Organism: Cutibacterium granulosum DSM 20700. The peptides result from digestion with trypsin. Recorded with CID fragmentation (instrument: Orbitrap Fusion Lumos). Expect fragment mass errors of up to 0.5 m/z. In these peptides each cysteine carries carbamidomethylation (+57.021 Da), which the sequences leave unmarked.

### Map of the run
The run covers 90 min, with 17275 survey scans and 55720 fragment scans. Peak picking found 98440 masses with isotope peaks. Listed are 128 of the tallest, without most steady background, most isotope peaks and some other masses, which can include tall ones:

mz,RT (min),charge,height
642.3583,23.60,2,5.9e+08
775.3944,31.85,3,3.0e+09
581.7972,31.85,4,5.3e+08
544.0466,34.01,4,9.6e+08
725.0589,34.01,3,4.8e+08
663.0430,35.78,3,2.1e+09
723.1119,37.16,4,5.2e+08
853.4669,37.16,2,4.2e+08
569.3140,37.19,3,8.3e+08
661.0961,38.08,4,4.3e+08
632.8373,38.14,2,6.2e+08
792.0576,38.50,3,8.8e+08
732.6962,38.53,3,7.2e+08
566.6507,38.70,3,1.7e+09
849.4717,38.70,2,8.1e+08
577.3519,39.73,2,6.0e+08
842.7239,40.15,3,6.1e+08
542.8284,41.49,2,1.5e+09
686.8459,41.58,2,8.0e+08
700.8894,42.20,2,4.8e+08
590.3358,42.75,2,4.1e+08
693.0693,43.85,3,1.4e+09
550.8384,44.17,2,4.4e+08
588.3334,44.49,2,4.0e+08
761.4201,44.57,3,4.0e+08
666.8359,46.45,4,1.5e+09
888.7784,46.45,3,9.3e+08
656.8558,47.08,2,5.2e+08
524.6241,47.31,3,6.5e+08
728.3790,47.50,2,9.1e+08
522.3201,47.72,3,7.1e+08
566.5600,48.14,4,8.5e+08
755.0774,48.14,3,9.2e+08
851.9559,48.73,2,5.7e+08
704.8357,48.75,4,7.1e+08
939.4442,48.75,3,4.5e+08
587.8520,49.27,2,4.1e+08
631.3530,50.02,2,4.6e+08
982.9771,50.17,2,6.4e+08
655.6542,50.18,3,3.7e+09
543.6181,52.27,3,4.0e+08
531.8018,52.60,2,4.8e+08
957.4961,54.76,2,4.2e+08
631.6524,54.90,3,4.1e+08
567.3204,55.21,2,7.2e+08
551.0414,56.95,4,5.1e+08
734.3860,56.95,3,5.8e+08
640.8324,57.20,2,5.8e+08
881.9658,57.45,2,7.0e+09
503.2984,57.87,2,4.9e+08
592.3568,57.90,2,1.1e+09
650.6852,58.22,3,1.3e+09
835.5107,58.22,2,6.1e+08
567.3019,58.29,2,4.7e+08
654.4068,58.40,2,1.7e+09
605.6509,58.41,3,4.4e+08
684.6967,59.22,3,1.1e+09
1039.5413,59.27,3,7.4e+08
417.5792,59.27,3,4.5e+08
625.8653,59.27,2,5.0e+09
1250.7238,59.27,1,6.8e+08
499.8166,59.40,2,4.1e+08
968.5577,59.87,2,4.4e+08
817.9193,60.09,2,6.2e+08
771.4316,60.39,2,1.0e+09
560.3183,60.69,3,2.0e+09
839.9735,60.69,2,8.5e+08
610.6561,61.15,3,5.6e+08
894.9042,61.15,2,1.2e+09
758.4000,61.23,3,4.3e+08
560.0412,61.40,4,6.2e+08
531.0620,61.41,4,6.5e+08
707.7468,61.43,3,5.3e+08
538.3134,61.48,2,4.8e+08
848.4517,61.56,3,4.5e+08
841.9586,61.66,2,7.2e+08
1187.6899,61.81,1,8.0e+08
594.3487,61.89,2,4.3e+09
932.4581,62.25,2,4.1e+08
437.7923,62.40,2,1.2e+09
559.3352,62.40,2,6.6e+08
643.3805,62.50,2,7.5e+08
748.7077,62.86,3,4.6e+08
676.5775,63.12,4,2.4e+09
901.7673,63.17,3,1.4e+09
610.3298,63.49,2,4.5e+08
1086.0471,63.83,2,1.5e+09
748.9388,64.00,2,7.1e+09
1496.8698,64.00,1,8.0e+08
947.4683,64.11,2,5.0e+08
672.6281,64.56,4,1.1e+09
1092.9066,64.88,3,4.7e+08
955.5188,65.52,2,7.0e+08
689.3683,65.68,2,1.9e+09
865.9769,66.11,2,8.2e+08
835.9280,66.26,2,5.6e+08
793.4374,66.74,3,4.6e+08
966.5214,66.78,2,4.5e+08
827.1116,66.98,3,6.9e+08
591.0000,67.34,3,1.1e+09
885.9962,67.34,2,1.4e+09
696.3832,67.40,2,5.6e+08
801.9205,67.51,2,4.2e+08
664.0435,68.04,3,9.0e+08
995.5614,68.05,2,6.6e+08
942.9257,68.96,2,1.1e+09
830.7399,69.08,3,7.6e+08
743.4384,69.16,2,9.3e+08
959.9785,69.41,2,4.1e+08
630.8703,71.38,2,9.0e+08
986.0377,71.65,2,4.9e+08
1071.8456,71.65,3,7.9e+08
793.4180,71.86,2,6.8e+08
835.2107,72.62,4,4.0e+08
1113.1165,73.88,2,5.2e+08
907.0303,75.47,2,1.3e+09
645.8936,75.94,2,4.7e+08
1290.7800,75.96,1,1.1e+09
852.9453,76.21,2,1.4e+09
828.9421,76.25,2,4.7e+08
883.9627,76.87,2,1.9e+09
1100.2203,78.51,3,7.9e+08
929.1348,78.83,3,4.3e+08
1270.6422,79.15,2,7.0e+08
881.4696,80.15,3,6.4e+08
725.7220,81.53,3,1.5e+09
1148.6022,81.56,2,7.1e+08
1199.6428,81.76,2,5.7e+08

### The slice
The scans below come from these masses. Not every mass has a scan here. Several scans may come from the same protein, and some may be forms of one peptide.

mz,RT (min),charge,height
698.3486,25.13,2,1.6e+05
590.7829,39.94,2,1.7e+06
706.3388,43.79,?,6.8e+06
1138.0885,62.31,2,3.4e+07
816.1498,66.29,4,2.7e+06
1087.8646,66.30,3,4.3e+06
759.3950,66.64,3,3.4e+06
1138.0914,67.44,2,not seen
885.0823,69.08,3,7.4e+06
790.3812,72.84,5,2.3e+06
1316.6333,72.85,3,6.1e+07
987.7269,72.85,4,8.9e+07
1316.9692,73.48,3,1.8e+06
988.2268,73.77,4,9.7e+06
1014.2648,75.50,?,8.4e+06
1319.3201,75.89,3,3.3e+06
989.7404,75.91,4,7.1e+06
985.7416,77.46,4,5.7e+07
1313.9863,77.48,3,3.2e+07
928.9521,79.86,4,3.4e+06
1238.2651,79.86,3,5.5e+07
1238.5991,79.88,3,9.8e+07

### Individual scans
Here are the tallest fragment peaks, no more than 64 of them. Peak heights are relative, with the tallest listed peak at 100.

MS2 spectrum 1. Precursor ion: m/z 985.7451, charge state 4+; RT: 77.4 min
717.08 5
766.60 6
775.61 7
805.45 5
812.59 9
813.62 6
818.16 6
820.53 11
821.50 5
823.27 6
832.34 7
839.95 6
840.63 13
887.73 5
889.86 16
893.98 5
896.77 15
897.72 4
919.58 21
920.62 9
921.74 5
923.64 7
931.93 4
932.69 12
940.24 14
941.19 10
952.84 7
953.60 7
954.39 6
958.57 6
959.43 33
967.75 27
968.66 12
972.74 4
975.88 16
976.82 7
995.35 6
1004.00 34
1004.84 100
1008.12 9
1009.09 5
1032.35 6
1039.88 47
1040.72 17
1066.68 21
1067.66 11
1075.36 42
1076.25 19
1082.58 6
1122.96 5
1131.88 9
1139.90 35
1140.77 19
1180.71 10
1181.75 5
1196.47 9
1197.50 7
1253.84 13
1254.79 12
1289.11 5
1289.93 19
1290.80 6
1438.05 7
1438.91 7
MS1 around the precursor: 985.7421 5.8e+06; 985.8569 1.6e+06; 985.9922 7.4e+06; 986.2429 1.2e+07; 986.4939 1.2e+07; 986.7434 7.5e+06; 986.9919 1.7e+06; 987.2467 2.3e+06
Peptide: VKETAFSGVFPTVADLEAAGATVFVHDPMFTDEELAK
Estimated probability: 99%
Ions assigned: 805.45 -> y7; 820.53 -> b8; 821.50 -> b8 isotope; 889.86 -> y15 2+; 896.77 -> b17 2+; 919.58 -> b9; 920.62 -> b9 isotope; 940.24 -> y16 2+; 967.75 -> b19 2+; 975.88 -> y17 2+; 1004.00 -> y18 2+; 1008.12 -> y28 3+; 1039.88 -> y19 2+; 1066.68 -> b10; 1067.66 -> b10 isotope; 1075.36 -> y20 2+; 1131.88 -> b23 2+; 1139.90 -> y21 2+; 1180.71 -> y10; 1181.75 -> y10 isotope; 1196.47 -> y22 2+ or b24-H2O 2+; 1253.84 -> y23 2+; 1289.11 -> y24 2+; 1438.05 -> y27 2+

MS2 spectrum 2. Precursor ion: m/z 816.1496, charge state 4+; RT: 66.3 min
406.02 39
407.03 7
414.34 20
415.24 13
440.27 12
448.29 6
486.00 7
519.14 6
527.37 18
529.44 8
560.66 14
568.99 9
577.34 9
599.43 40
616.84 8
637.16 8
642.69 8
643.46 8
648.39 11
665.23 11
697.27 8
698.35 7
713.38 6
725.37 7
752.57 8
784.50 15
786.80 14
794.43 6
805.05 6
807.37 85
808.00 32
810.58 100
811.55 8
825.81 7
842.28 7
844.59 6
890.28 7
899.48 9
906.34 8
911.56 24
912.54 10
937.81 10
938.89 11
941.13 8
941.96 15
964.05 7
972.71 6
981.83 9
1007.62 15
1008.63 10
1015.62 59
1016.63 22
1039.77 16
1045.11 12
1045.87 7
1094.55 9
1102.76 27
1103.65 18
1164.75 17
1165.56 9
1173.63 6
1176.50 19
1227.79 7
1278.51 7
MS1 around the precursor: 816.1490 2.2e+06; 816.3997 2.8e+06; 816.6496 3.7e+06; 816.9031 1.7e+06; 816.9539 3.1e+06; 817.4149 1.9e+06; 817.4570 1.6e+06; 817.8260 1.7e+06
Peptide: HVGDEVDAALLQADHPEYQDFTPADLPGIK
Estimated probability: 99%
Ions assigned: 406.02 -> y8 2+; 414.34 -> y4; 527.37 -> y5; 648.39 -> y17 3+ or b18-H2O 3+; 713.38 -> y7; 752.57 -> y20 3+ or b7; 786.80 -> b15 2+; 810.58 -> y8; 811.55 -> y8 isotope; 899.48 -> b17 2+; 911.56 -> y9; 912.54 -> y9 isotope; 1007.62 -> b10 or y18 2+; 1045.11 -> b19 2+; 1102.76 -> b20 2+; 1173.63 -> y11

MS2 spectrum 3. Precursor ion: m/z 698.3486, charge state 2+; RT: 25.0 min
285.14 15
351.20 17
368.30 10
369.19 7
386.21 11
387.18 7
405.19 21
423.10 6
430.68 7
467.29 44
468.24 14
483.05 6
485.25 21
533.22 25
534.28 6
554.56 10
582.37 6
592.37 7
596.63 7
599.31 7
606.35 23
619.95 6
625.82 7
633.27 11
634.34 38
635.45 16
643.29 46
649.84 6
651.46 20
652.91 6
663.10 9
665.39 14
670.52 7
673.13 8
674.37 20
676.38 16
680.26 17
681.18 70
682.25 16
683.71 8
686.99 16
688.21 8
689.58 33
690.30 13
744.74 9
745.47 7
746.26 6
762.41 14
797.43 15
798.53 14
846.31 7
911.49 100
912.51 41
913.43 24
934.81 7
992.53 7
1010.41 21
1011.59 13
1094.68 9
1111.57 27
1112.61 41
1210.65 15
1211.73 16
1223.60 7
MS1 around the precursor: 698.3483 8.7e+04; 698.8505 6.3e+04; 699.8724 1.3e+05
Peptide: GQVTVNYTQETR
Estimated probability: 99%
Ions assigned: 285.14 -> b3; 368.30 -> b4-H2O; 386.21 -> b4; 405.19 -> y3; 467.29 -> b5-H2O; 485.25 -> b5; 533.22 -> y4; 534.28 -> y4 isotope; 582.37 -> b6-NH3; 599.31 -> b6; 634.34 -> y5; 635.45 -> y5 isotope; 689.58 -> precursor-H2O 2+; 745.47 -> b7-NH3; 762.41 -> b7; 797.43 -> y6; 846.31 -> b8-NH3; 911.49 -> y7; 912.51 -> y7 isotope; 992.53 -> y8-H2O; 1010.41 -> y8; 1011.59 -> y8 isotope; 1111.57 -> y9; 1210.65 -> y10

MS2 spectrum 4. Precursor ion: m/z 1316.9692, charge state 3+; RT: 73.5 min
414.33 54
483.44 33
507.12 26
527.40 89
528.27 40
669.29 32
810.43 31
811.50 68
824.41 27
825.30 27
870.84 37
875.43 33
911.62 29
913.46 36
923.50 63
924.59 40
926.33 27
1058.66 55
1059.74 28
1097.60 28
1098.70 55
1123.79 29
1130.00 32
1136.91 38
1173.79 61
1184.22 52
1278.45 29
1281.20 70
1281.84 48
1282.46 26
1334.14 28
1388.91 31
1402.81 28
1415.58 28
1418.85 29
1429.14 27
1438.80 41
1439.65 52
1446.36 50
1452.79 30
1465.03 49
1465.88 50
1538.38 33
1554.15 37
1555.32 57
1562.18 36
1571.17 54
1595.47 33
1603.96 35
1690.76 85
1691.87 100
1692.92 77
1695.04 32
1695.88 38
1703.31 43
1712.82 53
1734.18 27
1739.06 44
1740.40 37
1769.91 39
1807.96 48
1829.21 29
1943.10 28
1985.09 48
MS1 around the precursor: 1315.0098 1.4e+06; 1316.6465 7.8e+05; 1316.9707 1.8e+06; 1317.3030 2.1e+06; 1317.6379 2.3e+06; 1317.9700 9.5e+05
Peptide: FGFTAYHVGDEVDAALLQADHPEYQDFTPADLPGIK as its M+1 isotope
Estimated probability: 80%
Ions assigned: 414.33 -> y4; 527.40 -> y5; 528.27 -> y5 isotope; 810.43 -> y8; 824.41 -> b7; 911.62 -> y9; 923.50 -> b8; 924.59 -> b8 isotope; 1058.66 -> y10; 1059.74 -> y10 isotope; 1130.00 -> b21 2+; 1173.79 -> y11; 1438.80 -> b13; 1465.03 -> y13; 1465.88 -> y13 isotope; 1690.76 -> y15; 1691.87 -> y15 isotope; 1712.82 -> y31 2+; 1943.10 -> y17

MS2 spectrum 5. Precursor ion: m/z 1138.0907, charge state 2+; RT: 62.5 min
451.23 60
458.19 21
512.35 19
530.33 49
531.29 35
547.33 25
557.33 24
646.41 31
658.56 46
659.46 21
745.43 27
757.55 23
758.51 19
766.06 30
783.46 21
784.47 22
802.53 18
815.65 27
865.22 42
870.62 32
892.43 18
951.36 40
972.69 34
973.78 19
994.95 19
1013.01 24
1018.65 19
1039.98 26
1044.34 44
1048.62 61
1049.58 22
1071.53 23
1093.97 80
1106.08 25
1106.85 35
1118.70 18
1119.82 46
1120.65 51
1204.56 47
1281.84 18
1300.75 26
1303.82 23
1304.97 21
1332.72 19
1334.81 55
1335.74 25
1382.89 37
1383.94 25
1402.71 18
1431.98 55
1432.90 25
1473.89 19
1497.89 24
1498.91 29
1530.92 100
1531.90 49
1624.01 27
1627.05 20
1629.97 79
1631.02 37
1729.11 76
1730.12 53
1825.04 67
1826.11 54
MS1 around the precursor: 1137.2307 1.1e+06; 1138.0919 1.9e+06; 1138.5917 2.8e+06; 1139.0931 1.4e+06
Peptide: HVVDPAKWDGVQVVVVGDGEVA
Estimated probability: 99%
Ions assigned: 451.23 -> b4; 530.33 -> b5-H2O; 547.33 -> y6; 646.41 -> y7; 745.43 -> y8; 766.06 -> b14 2+; 815.65 -> b15 2+; 951.36 -> b18 2+; 1044.34 -> b20 2+; 1048.62 -> b9; 1049.58 -> b9 isotope; 1071.53 -> y11; 1204.56 -> b11; 1332.72 -> b12; 1431.98 -> b13; 1432.90 -> b13 isotope; 1530.92 -> b14; 1531.90 -> b14 isotope; 1629.97 -> b15; 1631.02 -> b15 isotope; 1729.11 -> b16; 1730.12 -> b16 isotope; 1825.04 -> y18; 1826.11 -> y18 isotope

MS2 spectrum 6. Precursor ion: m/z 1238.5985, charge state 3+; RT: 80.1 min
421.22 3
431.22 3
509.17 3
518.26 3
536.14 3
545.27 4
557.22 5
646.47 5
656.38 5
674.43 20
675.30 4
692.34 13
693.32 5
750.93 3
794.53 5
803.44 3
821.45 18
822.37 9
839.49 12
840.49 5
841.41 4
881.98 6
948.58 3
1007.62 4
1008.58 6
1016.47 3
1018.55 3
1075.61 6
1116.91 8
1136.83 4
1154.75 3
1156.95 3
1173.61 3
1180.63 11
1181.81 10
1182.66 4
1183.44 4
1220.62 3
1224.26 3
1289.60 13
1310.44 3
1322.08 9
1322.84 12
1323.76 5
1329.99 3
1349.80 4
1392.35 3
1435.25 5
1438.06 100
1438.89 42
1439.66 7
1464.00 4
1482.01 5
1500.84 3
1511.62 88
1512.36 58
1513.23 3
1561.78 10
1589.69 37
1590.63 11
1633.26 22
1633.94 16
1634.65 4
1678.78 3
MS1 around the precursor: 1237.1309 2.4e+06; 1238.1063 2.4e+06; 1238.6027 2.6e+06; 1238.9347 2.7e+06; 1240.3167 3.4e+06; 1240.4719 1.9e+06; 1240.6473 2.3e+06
Peptide: ETAFSGVFPTVADLEAAGATVFVHDPMFTDEELAK as its M+1 isotope
Estimated probability: 90%
Ions assigned: 431.22 -> b4-H2O; 518.26 -> b5-H2O; 536.14 -> b5; 674.43 -> b7-H2O; 675.30 -> b7-H2O isotope; 692.34 -> b7; 693.32 -> b7 isotope; 821.45 -> b8-H2O; 822.37 -> b8-H2O isotope; 839.49 -> b8; 840.49 -> b8 isotope; 1136.83 -> b11; 1180.63 -> y10; 1181.81 -> y10 isotope; 1289.60 -> y24 2+; 1322.84 -> b13; 1323.76 -> b13 isotope; 1438.06 -> y27 2+; 1511.62 -> y28 2+; 1589.69 -> y30 2+; 1633.26 -> y31 2+; 1678.78 -> y14

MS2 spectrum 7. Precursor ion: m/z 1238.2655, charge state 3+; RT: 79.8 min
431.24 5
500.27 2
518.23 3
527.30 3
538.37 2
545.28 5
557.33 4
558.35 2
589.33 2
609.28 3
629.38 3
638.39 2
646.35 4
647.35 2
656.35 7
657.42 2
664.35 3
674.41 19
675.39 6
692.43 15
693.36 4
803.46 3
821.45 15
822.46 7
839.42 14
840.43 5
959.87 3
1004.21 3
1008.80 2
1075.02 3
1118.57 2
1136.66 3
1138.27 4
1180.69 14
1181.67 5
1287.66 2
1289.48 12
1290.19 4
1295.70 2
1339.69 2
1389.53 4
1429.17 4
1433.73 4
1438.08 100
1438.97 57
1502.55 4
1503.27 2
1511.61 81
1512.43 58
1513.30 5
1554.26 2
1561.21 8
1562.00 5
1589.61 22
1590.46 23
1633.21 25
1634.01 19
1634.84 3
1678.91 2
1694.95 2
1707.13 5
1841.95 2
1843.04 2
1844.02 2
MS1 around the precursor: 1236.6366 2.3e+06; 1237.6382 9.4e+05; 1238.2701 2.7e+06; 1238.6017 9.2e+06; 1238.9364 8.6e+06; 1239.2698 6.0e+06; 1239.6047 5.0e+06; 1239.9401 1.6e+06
Relative to scan 1, the neutral mass is about 227.18 Da lighter. Shared peaks include scan 1's y10, y18 2+, y20 2+, y24 2+ and y27 2+. Shifted by that mass: scan 1's b9 to 692.43 (b7 here), b10 to 839.42 (b8 here).
Peptide: ETAFSGVFPTVADLEAAGATVFVHDPMFTDEELAK
Estimated probability: 90%
Ions assigned: 431.24 -> b4-H2O; 518.23 -> b5-H2O; 589.33 -> y5; 674.41 -> b7-H2O; 675.39 -> b7-H2O isotope; 692.43 -> b7; 693.36 -> b7 isotope; 821.45 -> b8-H2O; 822.46 -> b8-H2O isotope; 839.42 -> b8; 840.43 -> b8 isotope; 1004.21 -> y18 2+; 1075.02 -> y20 2+; 1118.57 -> b11-H2O; 1136.66 -> b11; 1138.27 -> y32 3+; 1180.69 -> y10; 1181.67 -> y10 isotope; 1289.48 -> y24 2+; 1295.70 -> y11; 1389.53 -> y26 2+; 1438.08 -> y27 2+; 1511.61 -> y28 2+; 1589.61 -> y30 2+; 1633.21 -> y31 2+; 1678.91 -> y14

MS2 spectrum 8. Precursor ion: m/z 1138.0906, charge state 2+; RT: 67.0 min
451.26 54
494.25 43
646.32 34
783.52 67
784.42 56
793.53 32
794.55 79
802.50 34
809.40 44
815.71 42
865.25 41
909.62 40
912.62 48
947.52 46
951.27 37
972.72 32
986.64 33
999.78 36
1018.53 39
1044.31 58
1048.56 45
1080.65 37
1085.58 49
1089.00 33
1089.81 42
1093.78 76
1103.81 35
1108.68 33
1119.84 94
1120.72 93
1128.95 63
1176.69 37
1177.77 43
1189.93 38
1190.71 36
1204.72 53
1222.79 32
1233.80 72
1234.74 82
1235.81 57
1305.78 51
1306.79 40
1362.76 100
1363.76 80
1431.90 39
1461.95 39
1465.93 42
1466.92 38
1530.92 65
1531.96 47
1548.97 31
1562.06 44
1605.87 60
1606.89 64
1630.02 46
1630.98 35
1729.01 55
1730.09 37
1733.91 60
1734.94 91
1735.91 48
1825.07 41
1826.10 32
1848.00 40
The same precursor as scan 5, but 4 min later. Shared peaks include scan 5's b9, b11, b13, b14, b15, b16, y7 and y18.
Peptide: HVVDPAKWDGVQVVVVGDGEVA
Estimated probability: 90%
Ions assigned: 451.26 -> b4; 646.32 -> y7; 1048.56 -> b9; 1128.95 -> precursor-H2O 2+; 1204.72 -> b11; 1431.90 -> b13; 1530.92 -> b14; 1531.96 -> b14 isotope; 1630.02 -> b15; 1630.98 -> b15 isotope; 1729.01 -> b16; 1730.09 -> b16 isotope; 1825.07 -> y18; 1826.10 -> y18 isotope

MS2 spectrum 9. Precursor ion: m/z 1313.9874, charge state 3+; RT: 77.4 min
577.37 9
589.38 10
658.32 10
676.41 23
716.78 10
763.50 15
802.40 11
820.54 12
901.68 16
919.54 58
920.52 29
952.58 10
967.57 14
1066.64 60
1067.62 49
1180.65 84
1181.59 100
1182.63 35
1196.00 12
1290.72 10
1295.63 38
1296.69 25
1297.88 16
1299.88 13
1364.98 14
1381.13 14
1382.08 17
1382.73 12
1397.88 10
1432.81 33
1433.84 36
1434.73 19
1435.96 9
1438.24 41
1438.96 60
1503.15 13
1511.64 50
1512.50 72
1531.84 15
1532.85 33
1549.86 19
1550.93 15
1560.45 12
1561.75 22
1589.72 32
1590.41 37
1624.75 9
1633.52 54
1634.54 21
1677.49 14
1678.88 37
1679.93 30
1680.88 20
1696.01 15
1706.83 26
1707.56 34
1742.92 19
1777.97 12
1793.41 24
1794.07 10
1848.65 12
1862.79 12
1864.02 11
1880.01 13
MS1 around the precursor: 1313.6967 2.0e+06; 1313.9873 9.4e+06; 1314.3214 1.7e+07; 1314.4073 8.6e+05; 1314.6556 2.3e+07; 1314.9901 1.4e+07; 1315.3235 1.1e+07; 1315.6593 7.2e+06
Same neutral mass as scan 1, in a different charge state and at about the same time. Recurring here: scan 1's b8, b9, b10, b19 2+ and y10.
Peptide: VKETAFSGVFPTVADLEAAGATVFVHDPMFTDEELAK
Estimated probability: 90%
Ions assigned: 589.38 -> y5; 676.41 -> b6; 763.50 -> b7; 802.40 -> b8-H2O; 820.54 -> b8; 919.54 -> b9; 920.52 -> b9 isotope; 952.58 -> y8; 967.57 -> b19 2+; 1066.64 -> b10; 1067.62 -> b10 isotope; 1180.65 -> y10; 1295.63 -> y11; 1296.69 -> y11 isotope; 1432.81 -> y12; 1433.84 -> y12 isotope; 1511.64 -> y28 2+; 1531.84 -> y13 or b15-H2O; 1532.85 -> b15-NH3; 1549.86 -> b15; 1550.93 -> b15 isotope; 1589.72 -> y30 2+; 1678.88 -> y14; 1679.93 -> y14 isotope; 1777.97 -> y15

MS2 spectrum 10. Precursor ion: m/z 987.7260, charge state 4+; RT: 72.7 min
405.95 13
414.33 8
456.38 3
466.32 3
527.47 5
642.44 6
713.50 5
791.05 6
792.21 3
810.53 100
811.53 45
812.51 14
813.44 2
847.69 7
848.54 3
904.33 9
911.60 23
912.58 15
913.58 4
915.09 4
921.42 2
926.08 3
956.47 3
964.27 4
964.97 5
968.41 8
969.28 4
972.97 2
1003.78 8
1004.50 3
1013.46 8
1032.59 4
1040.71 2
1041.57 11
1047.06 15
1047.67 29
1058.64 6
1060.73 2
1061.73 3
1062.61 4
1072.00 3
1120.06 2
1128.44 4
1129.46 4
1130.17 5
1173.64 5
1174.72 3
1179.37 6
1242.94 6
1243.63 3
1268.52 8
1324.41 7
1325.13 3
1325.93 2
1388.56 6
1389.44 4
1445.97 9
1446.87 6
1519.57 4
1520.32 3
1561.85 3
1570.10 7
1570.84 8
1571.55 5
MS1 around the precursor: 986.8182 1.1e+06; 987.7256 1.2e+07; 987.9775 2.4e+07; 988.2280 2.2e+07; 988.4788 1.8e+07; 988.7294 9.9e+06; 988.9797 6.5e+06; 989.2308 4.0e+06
Compared with scan 2, this peptide measures about 686.31 Da heavier. Recurring here: scan 2's y4, y5, y7, y8, y8 2+, y9 and y11. Moved by the same mass, divided by the ion's charge: that scan's b20 2+ to 1445.97 (b26 2+ here).
Peptide: FGFTAYHVGDEVDAALLQADHPEYQDFTPADLPGIK
Estimated probability: 99%
Ions assigned: 405.95 -> y8 2+; 414.33 -> y4; 456.38 -> y9 2+; 527.47 -> y5; 642.44 -> y6; 713.50 -> y7; 791.05 -> b15 2+; 810.53 -> y8; 811.53 -> y8 isotope; 904.33 -> b17 2+; 911.60 -> y9; 912.58 -> y9 isotope; 968.41 -> b18 2+; 1003.78 -> b19 2+; 1040.71 -> y10-H2O; 1041.57 -> y10-NH3; 1047.06 -> b28 3+; 1058.64 -> y10; 1173.64 -> y11; 1174.72 -> y11 isotope; 1324.41 -> b24 2+; 1445.97 -> b26 2+

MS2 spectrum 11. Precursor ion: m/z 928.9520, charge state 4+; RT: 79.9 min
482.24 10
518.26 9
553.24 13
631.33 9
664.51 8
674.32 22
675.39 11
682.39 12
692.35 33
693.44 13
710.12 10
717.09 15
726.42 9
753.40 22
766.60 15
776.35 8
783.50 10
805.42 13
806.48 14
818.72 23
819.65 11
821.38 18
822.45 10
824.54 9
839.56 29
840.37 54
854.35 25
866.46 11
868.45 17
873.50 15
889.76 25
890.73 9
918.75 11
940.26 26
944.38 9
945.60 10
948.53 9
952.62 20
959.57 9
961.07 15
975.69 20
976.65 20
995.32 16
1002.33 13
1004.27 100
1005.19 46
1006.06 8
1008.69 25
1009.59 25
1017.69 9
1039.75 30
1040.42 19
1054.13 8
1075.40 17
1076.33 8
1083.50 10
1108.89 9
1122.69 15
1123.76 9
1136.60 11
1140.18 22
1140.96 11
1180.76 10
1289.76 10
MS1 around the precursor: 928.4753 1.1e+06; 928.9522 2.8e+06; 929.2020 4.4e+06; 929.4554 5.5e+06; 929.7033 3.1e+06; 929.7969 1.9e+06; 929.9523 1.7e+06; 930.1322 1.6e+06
Same neutral mass as scan 7, in a different charge state and at about the same time. Recurring here: that scan's b7, b8, b11, y10, y18 2+ and y20 2+.
Peptide: ETAFSGVFPTVADLEAAGATVFVHDPMFTDEELAK
Estimated probability: 90%
Ions assigned: 692.35 -> b7; 693.44 -> b7 isotope; 805.42 -> y7; 839.56 -> b8; 840.37 -> y14 2+; 940.26 -> y16 2+; 952.62 -> y8; 975.69 -> y17 2+; 1004.27 -> y18 2+; 1039.75 -> y19 2+; 1075.40 -> y20 2+; 1083.50 -> y9; 1136.60 -> b11; 1180.76 -> y10

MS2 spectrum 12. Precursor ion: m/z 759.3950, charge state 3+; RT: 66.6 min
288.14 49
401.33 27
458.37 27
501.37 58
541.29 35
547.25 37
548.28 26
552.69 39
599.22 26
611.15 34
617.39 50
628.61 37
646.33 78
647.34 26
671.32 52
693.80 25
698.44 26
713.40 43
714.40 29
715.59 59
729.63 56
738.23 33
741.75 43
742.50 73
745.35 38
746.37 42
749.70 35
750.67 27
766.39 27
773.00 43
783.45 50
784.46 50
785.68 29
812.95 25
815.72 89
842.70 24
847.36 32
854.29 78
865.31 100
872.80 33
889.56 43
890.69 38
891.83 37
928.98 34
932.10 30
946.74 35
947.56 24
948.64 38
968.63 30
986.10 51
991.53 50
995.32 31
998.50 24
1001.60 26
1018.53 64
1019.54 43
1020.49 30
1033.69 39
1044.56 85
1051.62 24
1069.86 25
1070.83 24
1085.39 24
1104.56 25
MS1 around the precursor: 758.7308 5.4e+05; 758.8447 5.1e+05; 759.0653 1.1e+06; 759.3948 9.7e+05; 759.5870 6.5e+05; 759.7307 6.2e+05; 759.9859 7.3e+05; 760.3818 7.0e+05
Peptide: HVVDPAKWDGVQ[+0.9840]VVVVGDGEVA
Estimated probability: 20%
Runners-up: HVVDPAKWDGVQVVVVGDGEVA as its M+1 isotope [5%]
Ions assigned, taking the likeliest candidate: 547.25 -> y6; 646.33 -> y7; 647.34 -> y7 isotope; 745.35 -> y8; 766.39 -> b14 2+; 865.31 -> y17 2+ or b16 2+; 1044.56 -> b20 2+; 1069.86 -> y21 2+

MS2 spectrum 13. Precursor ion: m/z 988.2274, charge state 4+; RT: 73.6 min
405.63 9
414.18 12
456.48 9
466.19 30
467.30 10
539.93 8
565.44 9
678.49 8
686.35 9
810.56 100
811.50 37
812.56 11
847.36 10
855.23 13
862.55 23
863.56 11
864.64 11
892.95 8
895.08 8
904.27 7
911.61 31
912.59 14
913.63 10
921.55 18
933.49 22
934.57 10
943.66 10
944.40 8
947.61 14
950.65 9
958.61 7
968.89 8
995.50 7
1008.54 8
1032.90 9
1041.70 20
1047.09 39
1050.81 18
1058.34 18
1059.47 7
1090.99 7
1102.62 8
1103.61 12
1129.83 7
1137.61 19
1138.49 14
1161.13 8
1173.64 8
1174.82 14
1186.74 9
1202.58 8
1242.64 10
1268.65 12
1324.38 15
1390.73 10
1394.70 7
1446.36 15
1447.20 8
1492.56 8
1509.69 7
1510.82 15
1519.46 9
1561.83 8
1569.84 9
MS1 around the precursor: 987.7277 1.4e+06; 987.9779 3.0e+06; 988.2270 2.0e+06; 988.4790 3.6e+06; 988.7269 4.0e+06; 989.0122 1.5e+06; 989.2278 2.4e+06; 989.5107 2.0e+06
Peptide: FGFTAYHVGDEVDAALLQADHPEYQDFTPADLPGIK as its M+2 isotope
Estimated probability: 85%
Ions assigned: 414.18 -> y4; 456.48 -> y9 2+; 810.56 -> y8; 811.50 -> y8 isotope; 847.36 -> b16 2+; 904.27 -> b17 2+; 911.61 -> y9; 912.59 -> y9 isotope; 1047.09 -> b28 3+; 1058.34 -> y10; 1059.47 -> y10 isotope; 1129.83 -> b21 2+; 1173.64 -> y11; 1242.64 -> b23 2+; 1324.38 -> b24 2+; 1509.69 -> b14; 1519.46 -> b27 2+; 1569.84 -> b28 2+

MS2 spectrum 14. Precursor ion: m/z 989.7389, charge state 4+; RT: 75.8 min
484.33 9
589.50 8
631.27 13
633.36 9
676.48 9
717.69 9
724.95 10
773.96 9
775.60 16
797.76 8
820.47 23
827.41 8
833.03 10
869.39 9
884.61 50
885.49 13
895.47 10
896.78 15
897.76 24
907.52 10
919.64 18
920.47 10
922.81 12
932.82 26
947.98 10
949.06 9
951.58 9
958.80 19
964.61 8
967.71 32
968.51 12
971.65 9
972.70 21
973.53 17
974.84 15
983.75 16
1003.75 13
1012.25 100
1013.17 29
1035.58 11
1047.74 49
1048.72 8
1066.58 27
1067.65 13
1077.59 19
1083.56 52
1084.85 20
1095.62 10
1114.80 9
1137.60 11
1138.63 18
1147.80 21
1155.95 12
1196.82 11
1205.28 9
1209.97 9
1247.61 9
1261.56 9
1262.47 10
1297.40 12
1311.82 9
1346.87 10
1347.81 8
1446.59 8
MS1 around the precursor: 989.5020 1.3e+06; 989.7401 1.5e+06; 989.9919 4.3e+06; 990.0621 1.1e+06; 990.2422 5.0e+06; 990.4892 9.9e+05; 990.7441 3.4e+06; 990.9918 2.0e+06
Relative to scan 1, this peptide measures about 15.98 Da heavier. Shared peaks include that scan's b8, b9, b10, b17 2+ and b19 2+. Shifted by that mass, divided by the ion's charge: that scan's y17 2+ to 983.75, y18 2+ to 1012.25, y19 2+ to 1047.74, y21 2+ to 1147.80, y23 2+ to 1261.56.
Peptide: VKETAFSGVFPTVADLEAAGATVFVHDPM[+15.9949]FTDEELAK
Estimated probability: 99%
Ions assigned: 589.50 -> y5; 676.48 -> b6; 724.95 -> y12 2+; 775.60 -> b15 2+; 820.47 -> b8; 896.78 -> b17 2+; 919.64 -> b9; 920.47 -> b9 isotope; 967.71 -> b19 2+; 983.75 -> y17 2+; 1012.25 -> y18 2+; 1047.74 -> y19 2+; 1066.58 -> b10; 1067.65 -> b10 isotope; 1147.80 -> y21 2+; 1205.28 -> b24 2+; 1261.56 -> y23 2+; 1297.40 -> y24 2+; 1346.87 -> y25 2+

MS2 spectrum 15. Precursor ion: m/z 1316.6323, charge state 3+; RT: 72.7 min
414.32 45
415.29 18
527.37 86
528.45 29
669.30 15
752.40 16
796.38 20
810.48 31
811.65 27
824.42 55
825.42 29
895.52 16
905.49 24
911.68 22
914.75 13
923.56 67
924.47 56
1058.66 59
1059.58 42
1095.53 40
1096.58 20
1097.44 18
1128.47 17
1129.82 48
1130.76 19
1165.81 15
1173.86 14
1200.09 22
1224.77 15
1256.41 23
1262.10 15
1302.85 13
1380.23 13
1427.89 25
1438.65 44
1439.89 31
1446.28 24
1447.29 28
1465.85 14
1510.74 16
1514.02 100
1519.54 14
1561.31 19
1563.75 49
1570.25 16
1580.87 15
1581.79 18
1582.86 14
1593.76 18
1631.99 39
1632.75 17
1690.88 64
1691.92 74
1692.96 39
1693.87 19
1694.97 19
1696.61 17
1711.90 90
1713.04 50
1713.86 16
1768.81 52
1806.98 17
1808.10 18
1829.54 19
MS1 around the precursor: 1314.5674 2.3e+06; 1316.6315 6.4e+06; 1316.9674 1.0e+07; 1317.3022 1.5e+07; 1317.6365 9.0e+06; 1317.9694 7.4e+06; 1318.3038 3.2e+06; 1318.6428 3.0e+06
The same neutral mass as scan 10, at another charge and at about the same time. Shared peaks include scan 10's y4, y5, y8, y9 and y10.
Peptide: FGFTAYHVGDEVDAALLQADHPEYQDFTPADLPGIK
Estimated probability: 99%
Ions assigned: 414.32 -> y4; 527.37 -> y5; 528.45 -> y5 isotope; 669.30 -> b6-H2O; 752.40 -> y20 3+; 796.38 -> a7; 810.48 -> y8; 824.42 -> b7; 825.42 -> b7 isotope; 895.52 -> a8; 905.49 -> b8-H2O; 911.68 -> y9; 914.75 -> y16 2+; 923.56 -> b8; 1058.66 -> y10; 1059.58 -> y10 isotope; 1095.53 -> b10; 1096.58 -> b10 isotope; 1128.47 -> y20 2+; 1129.82 -> b21 2+; 1438.65 -> b13; 1519.54 -> b27 2+; 1580.87 -> b15; 1593.76 -> y14; 1690.88 -> y15; 1691.92 -> y15 isotope; 1806.98 -> b17; 1808.10 -> b17 isotope

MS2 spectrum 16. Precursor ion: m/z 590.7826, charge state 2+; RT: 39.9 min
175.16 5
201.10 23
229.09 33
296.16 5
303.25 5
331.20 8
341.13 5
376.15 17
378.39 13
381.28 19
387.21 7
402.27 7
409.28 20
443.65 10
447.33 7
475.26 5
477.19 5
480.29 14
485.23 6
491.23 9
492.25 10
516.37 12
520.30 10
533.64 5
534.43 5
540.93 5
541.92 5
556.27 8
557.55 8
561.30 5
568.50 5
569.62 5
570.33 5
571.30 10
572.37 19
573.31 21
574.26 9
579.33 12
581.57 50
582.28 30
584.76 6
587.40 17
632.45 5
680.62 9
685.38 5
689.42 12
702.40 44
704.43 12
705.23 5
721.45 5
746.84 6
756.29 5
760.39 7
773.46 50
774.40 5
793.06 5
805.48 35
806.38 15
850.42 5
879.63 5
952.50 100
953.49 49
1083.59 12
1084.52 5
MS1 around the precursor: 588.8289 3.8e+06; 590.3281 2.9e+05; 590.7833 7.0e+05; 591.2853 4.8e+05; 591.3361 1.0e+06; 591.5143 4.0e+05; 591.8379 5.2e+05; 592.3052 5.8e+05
Compared with scan 11, this peptide measures about 2532.23 Da lighter. The peaks in common include scan 11's y7, y8 and y9.
Peptide: PMFTDEELAK
Estimated probability: 99%
Ions assigned: 201.10 -> a2 or y2-NH3; 229.09 -> b2; 331.20 -> y3; 376.15 -> b3; 477.19 -> b4; 571.30 -> y5-H2O; 572.37 -> y5-NH3; 581.57 -> precursor-H2O 2+; 704.43 -> y6; 721.45 -> b6; 805.48 -> y7; 806.38 -> y7 isotope; 850.42 -> b7; 952.50 -> y8; 953.49 -> y8 isotope; 1083.59 -> y9; 1084.52 -> y9 isotope

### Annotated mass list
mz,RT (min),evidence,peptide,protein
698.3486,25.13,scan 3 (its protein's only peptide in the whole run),GQVTVNYTQETR,MFS transporter (U1EXJ8) (rests on one peptide)
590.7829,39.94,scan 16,PMFTDEELAK,Nucleotide sugar dehydrogenase (U1GK67)
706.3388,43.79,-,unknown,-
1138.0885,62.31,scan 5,HVVDPAKWDGVQVVVVGDGEVA,Nucleotide sugar dehydrogenase (U1GK67)
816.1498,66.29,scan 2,HVGDEVDAALLQADHPEYQDFTPADLPGIK,Nucleotide sugar dehydrogenase (U1GK67)
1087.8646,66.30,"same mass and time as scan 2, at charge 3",HVGDEVDAALLQADHPEYQDFTPADLPGIK,Nucleotide sugar dehydrogenase (U1GK67)
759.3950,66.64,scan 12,HVVDPAKWDGVQ[+0.9840]VVVVGDGEVA (only a guess),"Nucleotide sugar dehydrogenase (U1GK67), if the peptide is right"
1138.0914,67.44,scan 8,HVVDPAKWDGVQVVVVGDGEVA,Nucleotide sugar dehydrogenase (U1GK67)
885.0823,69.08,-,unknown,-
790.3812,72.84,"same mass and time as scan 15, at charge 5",FGFTAYHVGDEVDAALLQADHPEYQDFTPADLPGIK,Nucleotide sugar dehydrogenase (U1GK67)
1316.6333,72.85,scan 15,FGFTAYHVGDEVDAALLQADHPEYQDFTPADLPGIK,Nucleotide sugar dehydrogenase (U1GK67)
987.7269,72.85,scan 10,FGFTAYHVGDEVDAALLQADHPEYQDFTPADLPGIK,Nucleotide sugar dehydrogenase (U1GK67)
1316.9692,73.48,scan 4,FGFTAYHVGDEVDAALLQADHPEYQDFTPADLPGIK as its M+1 isotope (uncertain),"Nucleotide sugar dehydrogenase (U1GK67), if the peptide is right"
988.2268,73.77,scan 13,FGFTAYHVGDEVDAALLQADHPEYQDFTPADLPGIK as its M+2 isotope,Nucleotide sugar dehydrogenase (U1GK67)
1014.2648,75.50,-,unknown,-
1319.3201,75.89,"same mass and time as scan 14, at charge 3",VKETAFSGVFPTVADLEAAGATVFVHDPM[+15.9949]FTDEELAK,Nucleotide sugar dehydrogenase (U1GK67)
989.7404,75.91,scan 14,VKETAFSGVFPTVADLEAAGATVFVHDPM[+15.9949]FTDEELAK,Nucleotide sugar dehydrogenase (U1GK67)
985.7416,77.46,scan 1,VKETAFSGVFPTVADLEAAGATVFVHDPMFTDEELAK,Nucleotide sugar dehydrogenase (U1GK67)
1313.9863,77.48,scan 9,VKETAFSGVFPTVADLEAAGATVFVHDPMFTDEELAK,Nucleotide sugar dehydrogenase (U1GK67)
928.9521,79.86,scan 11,ETAFSGVFPTVADLEAAGATVFVHDPMFTDEELAK,Nucleotide sugar dehydrogenase (U1GK67)
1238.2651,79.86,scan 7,ETAFSGVFPTVADLEAAGATVFVHDPMFTDEELAK,Nucleotide sugar dehydrogenase (U1GK67)
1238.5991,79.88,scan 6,ETAFSGVFPTVADLEAAGATVFVHDPMFTDEELAK as its M+1 isotope,Nucleotide sugar dehydrogenase (U1GK67)

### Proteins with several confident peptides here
- Scans 1, 2, 5, 6, 7, 8, 9, 10, 11, 13, 14, 15 and 16: 6 peptides of Nucleotide sugar dehydrogenase (H641_03702, U1GK67). These scans cover residues 333-405 and 412-433 of its 433 residues. Scans 4 and 12 may belong here too.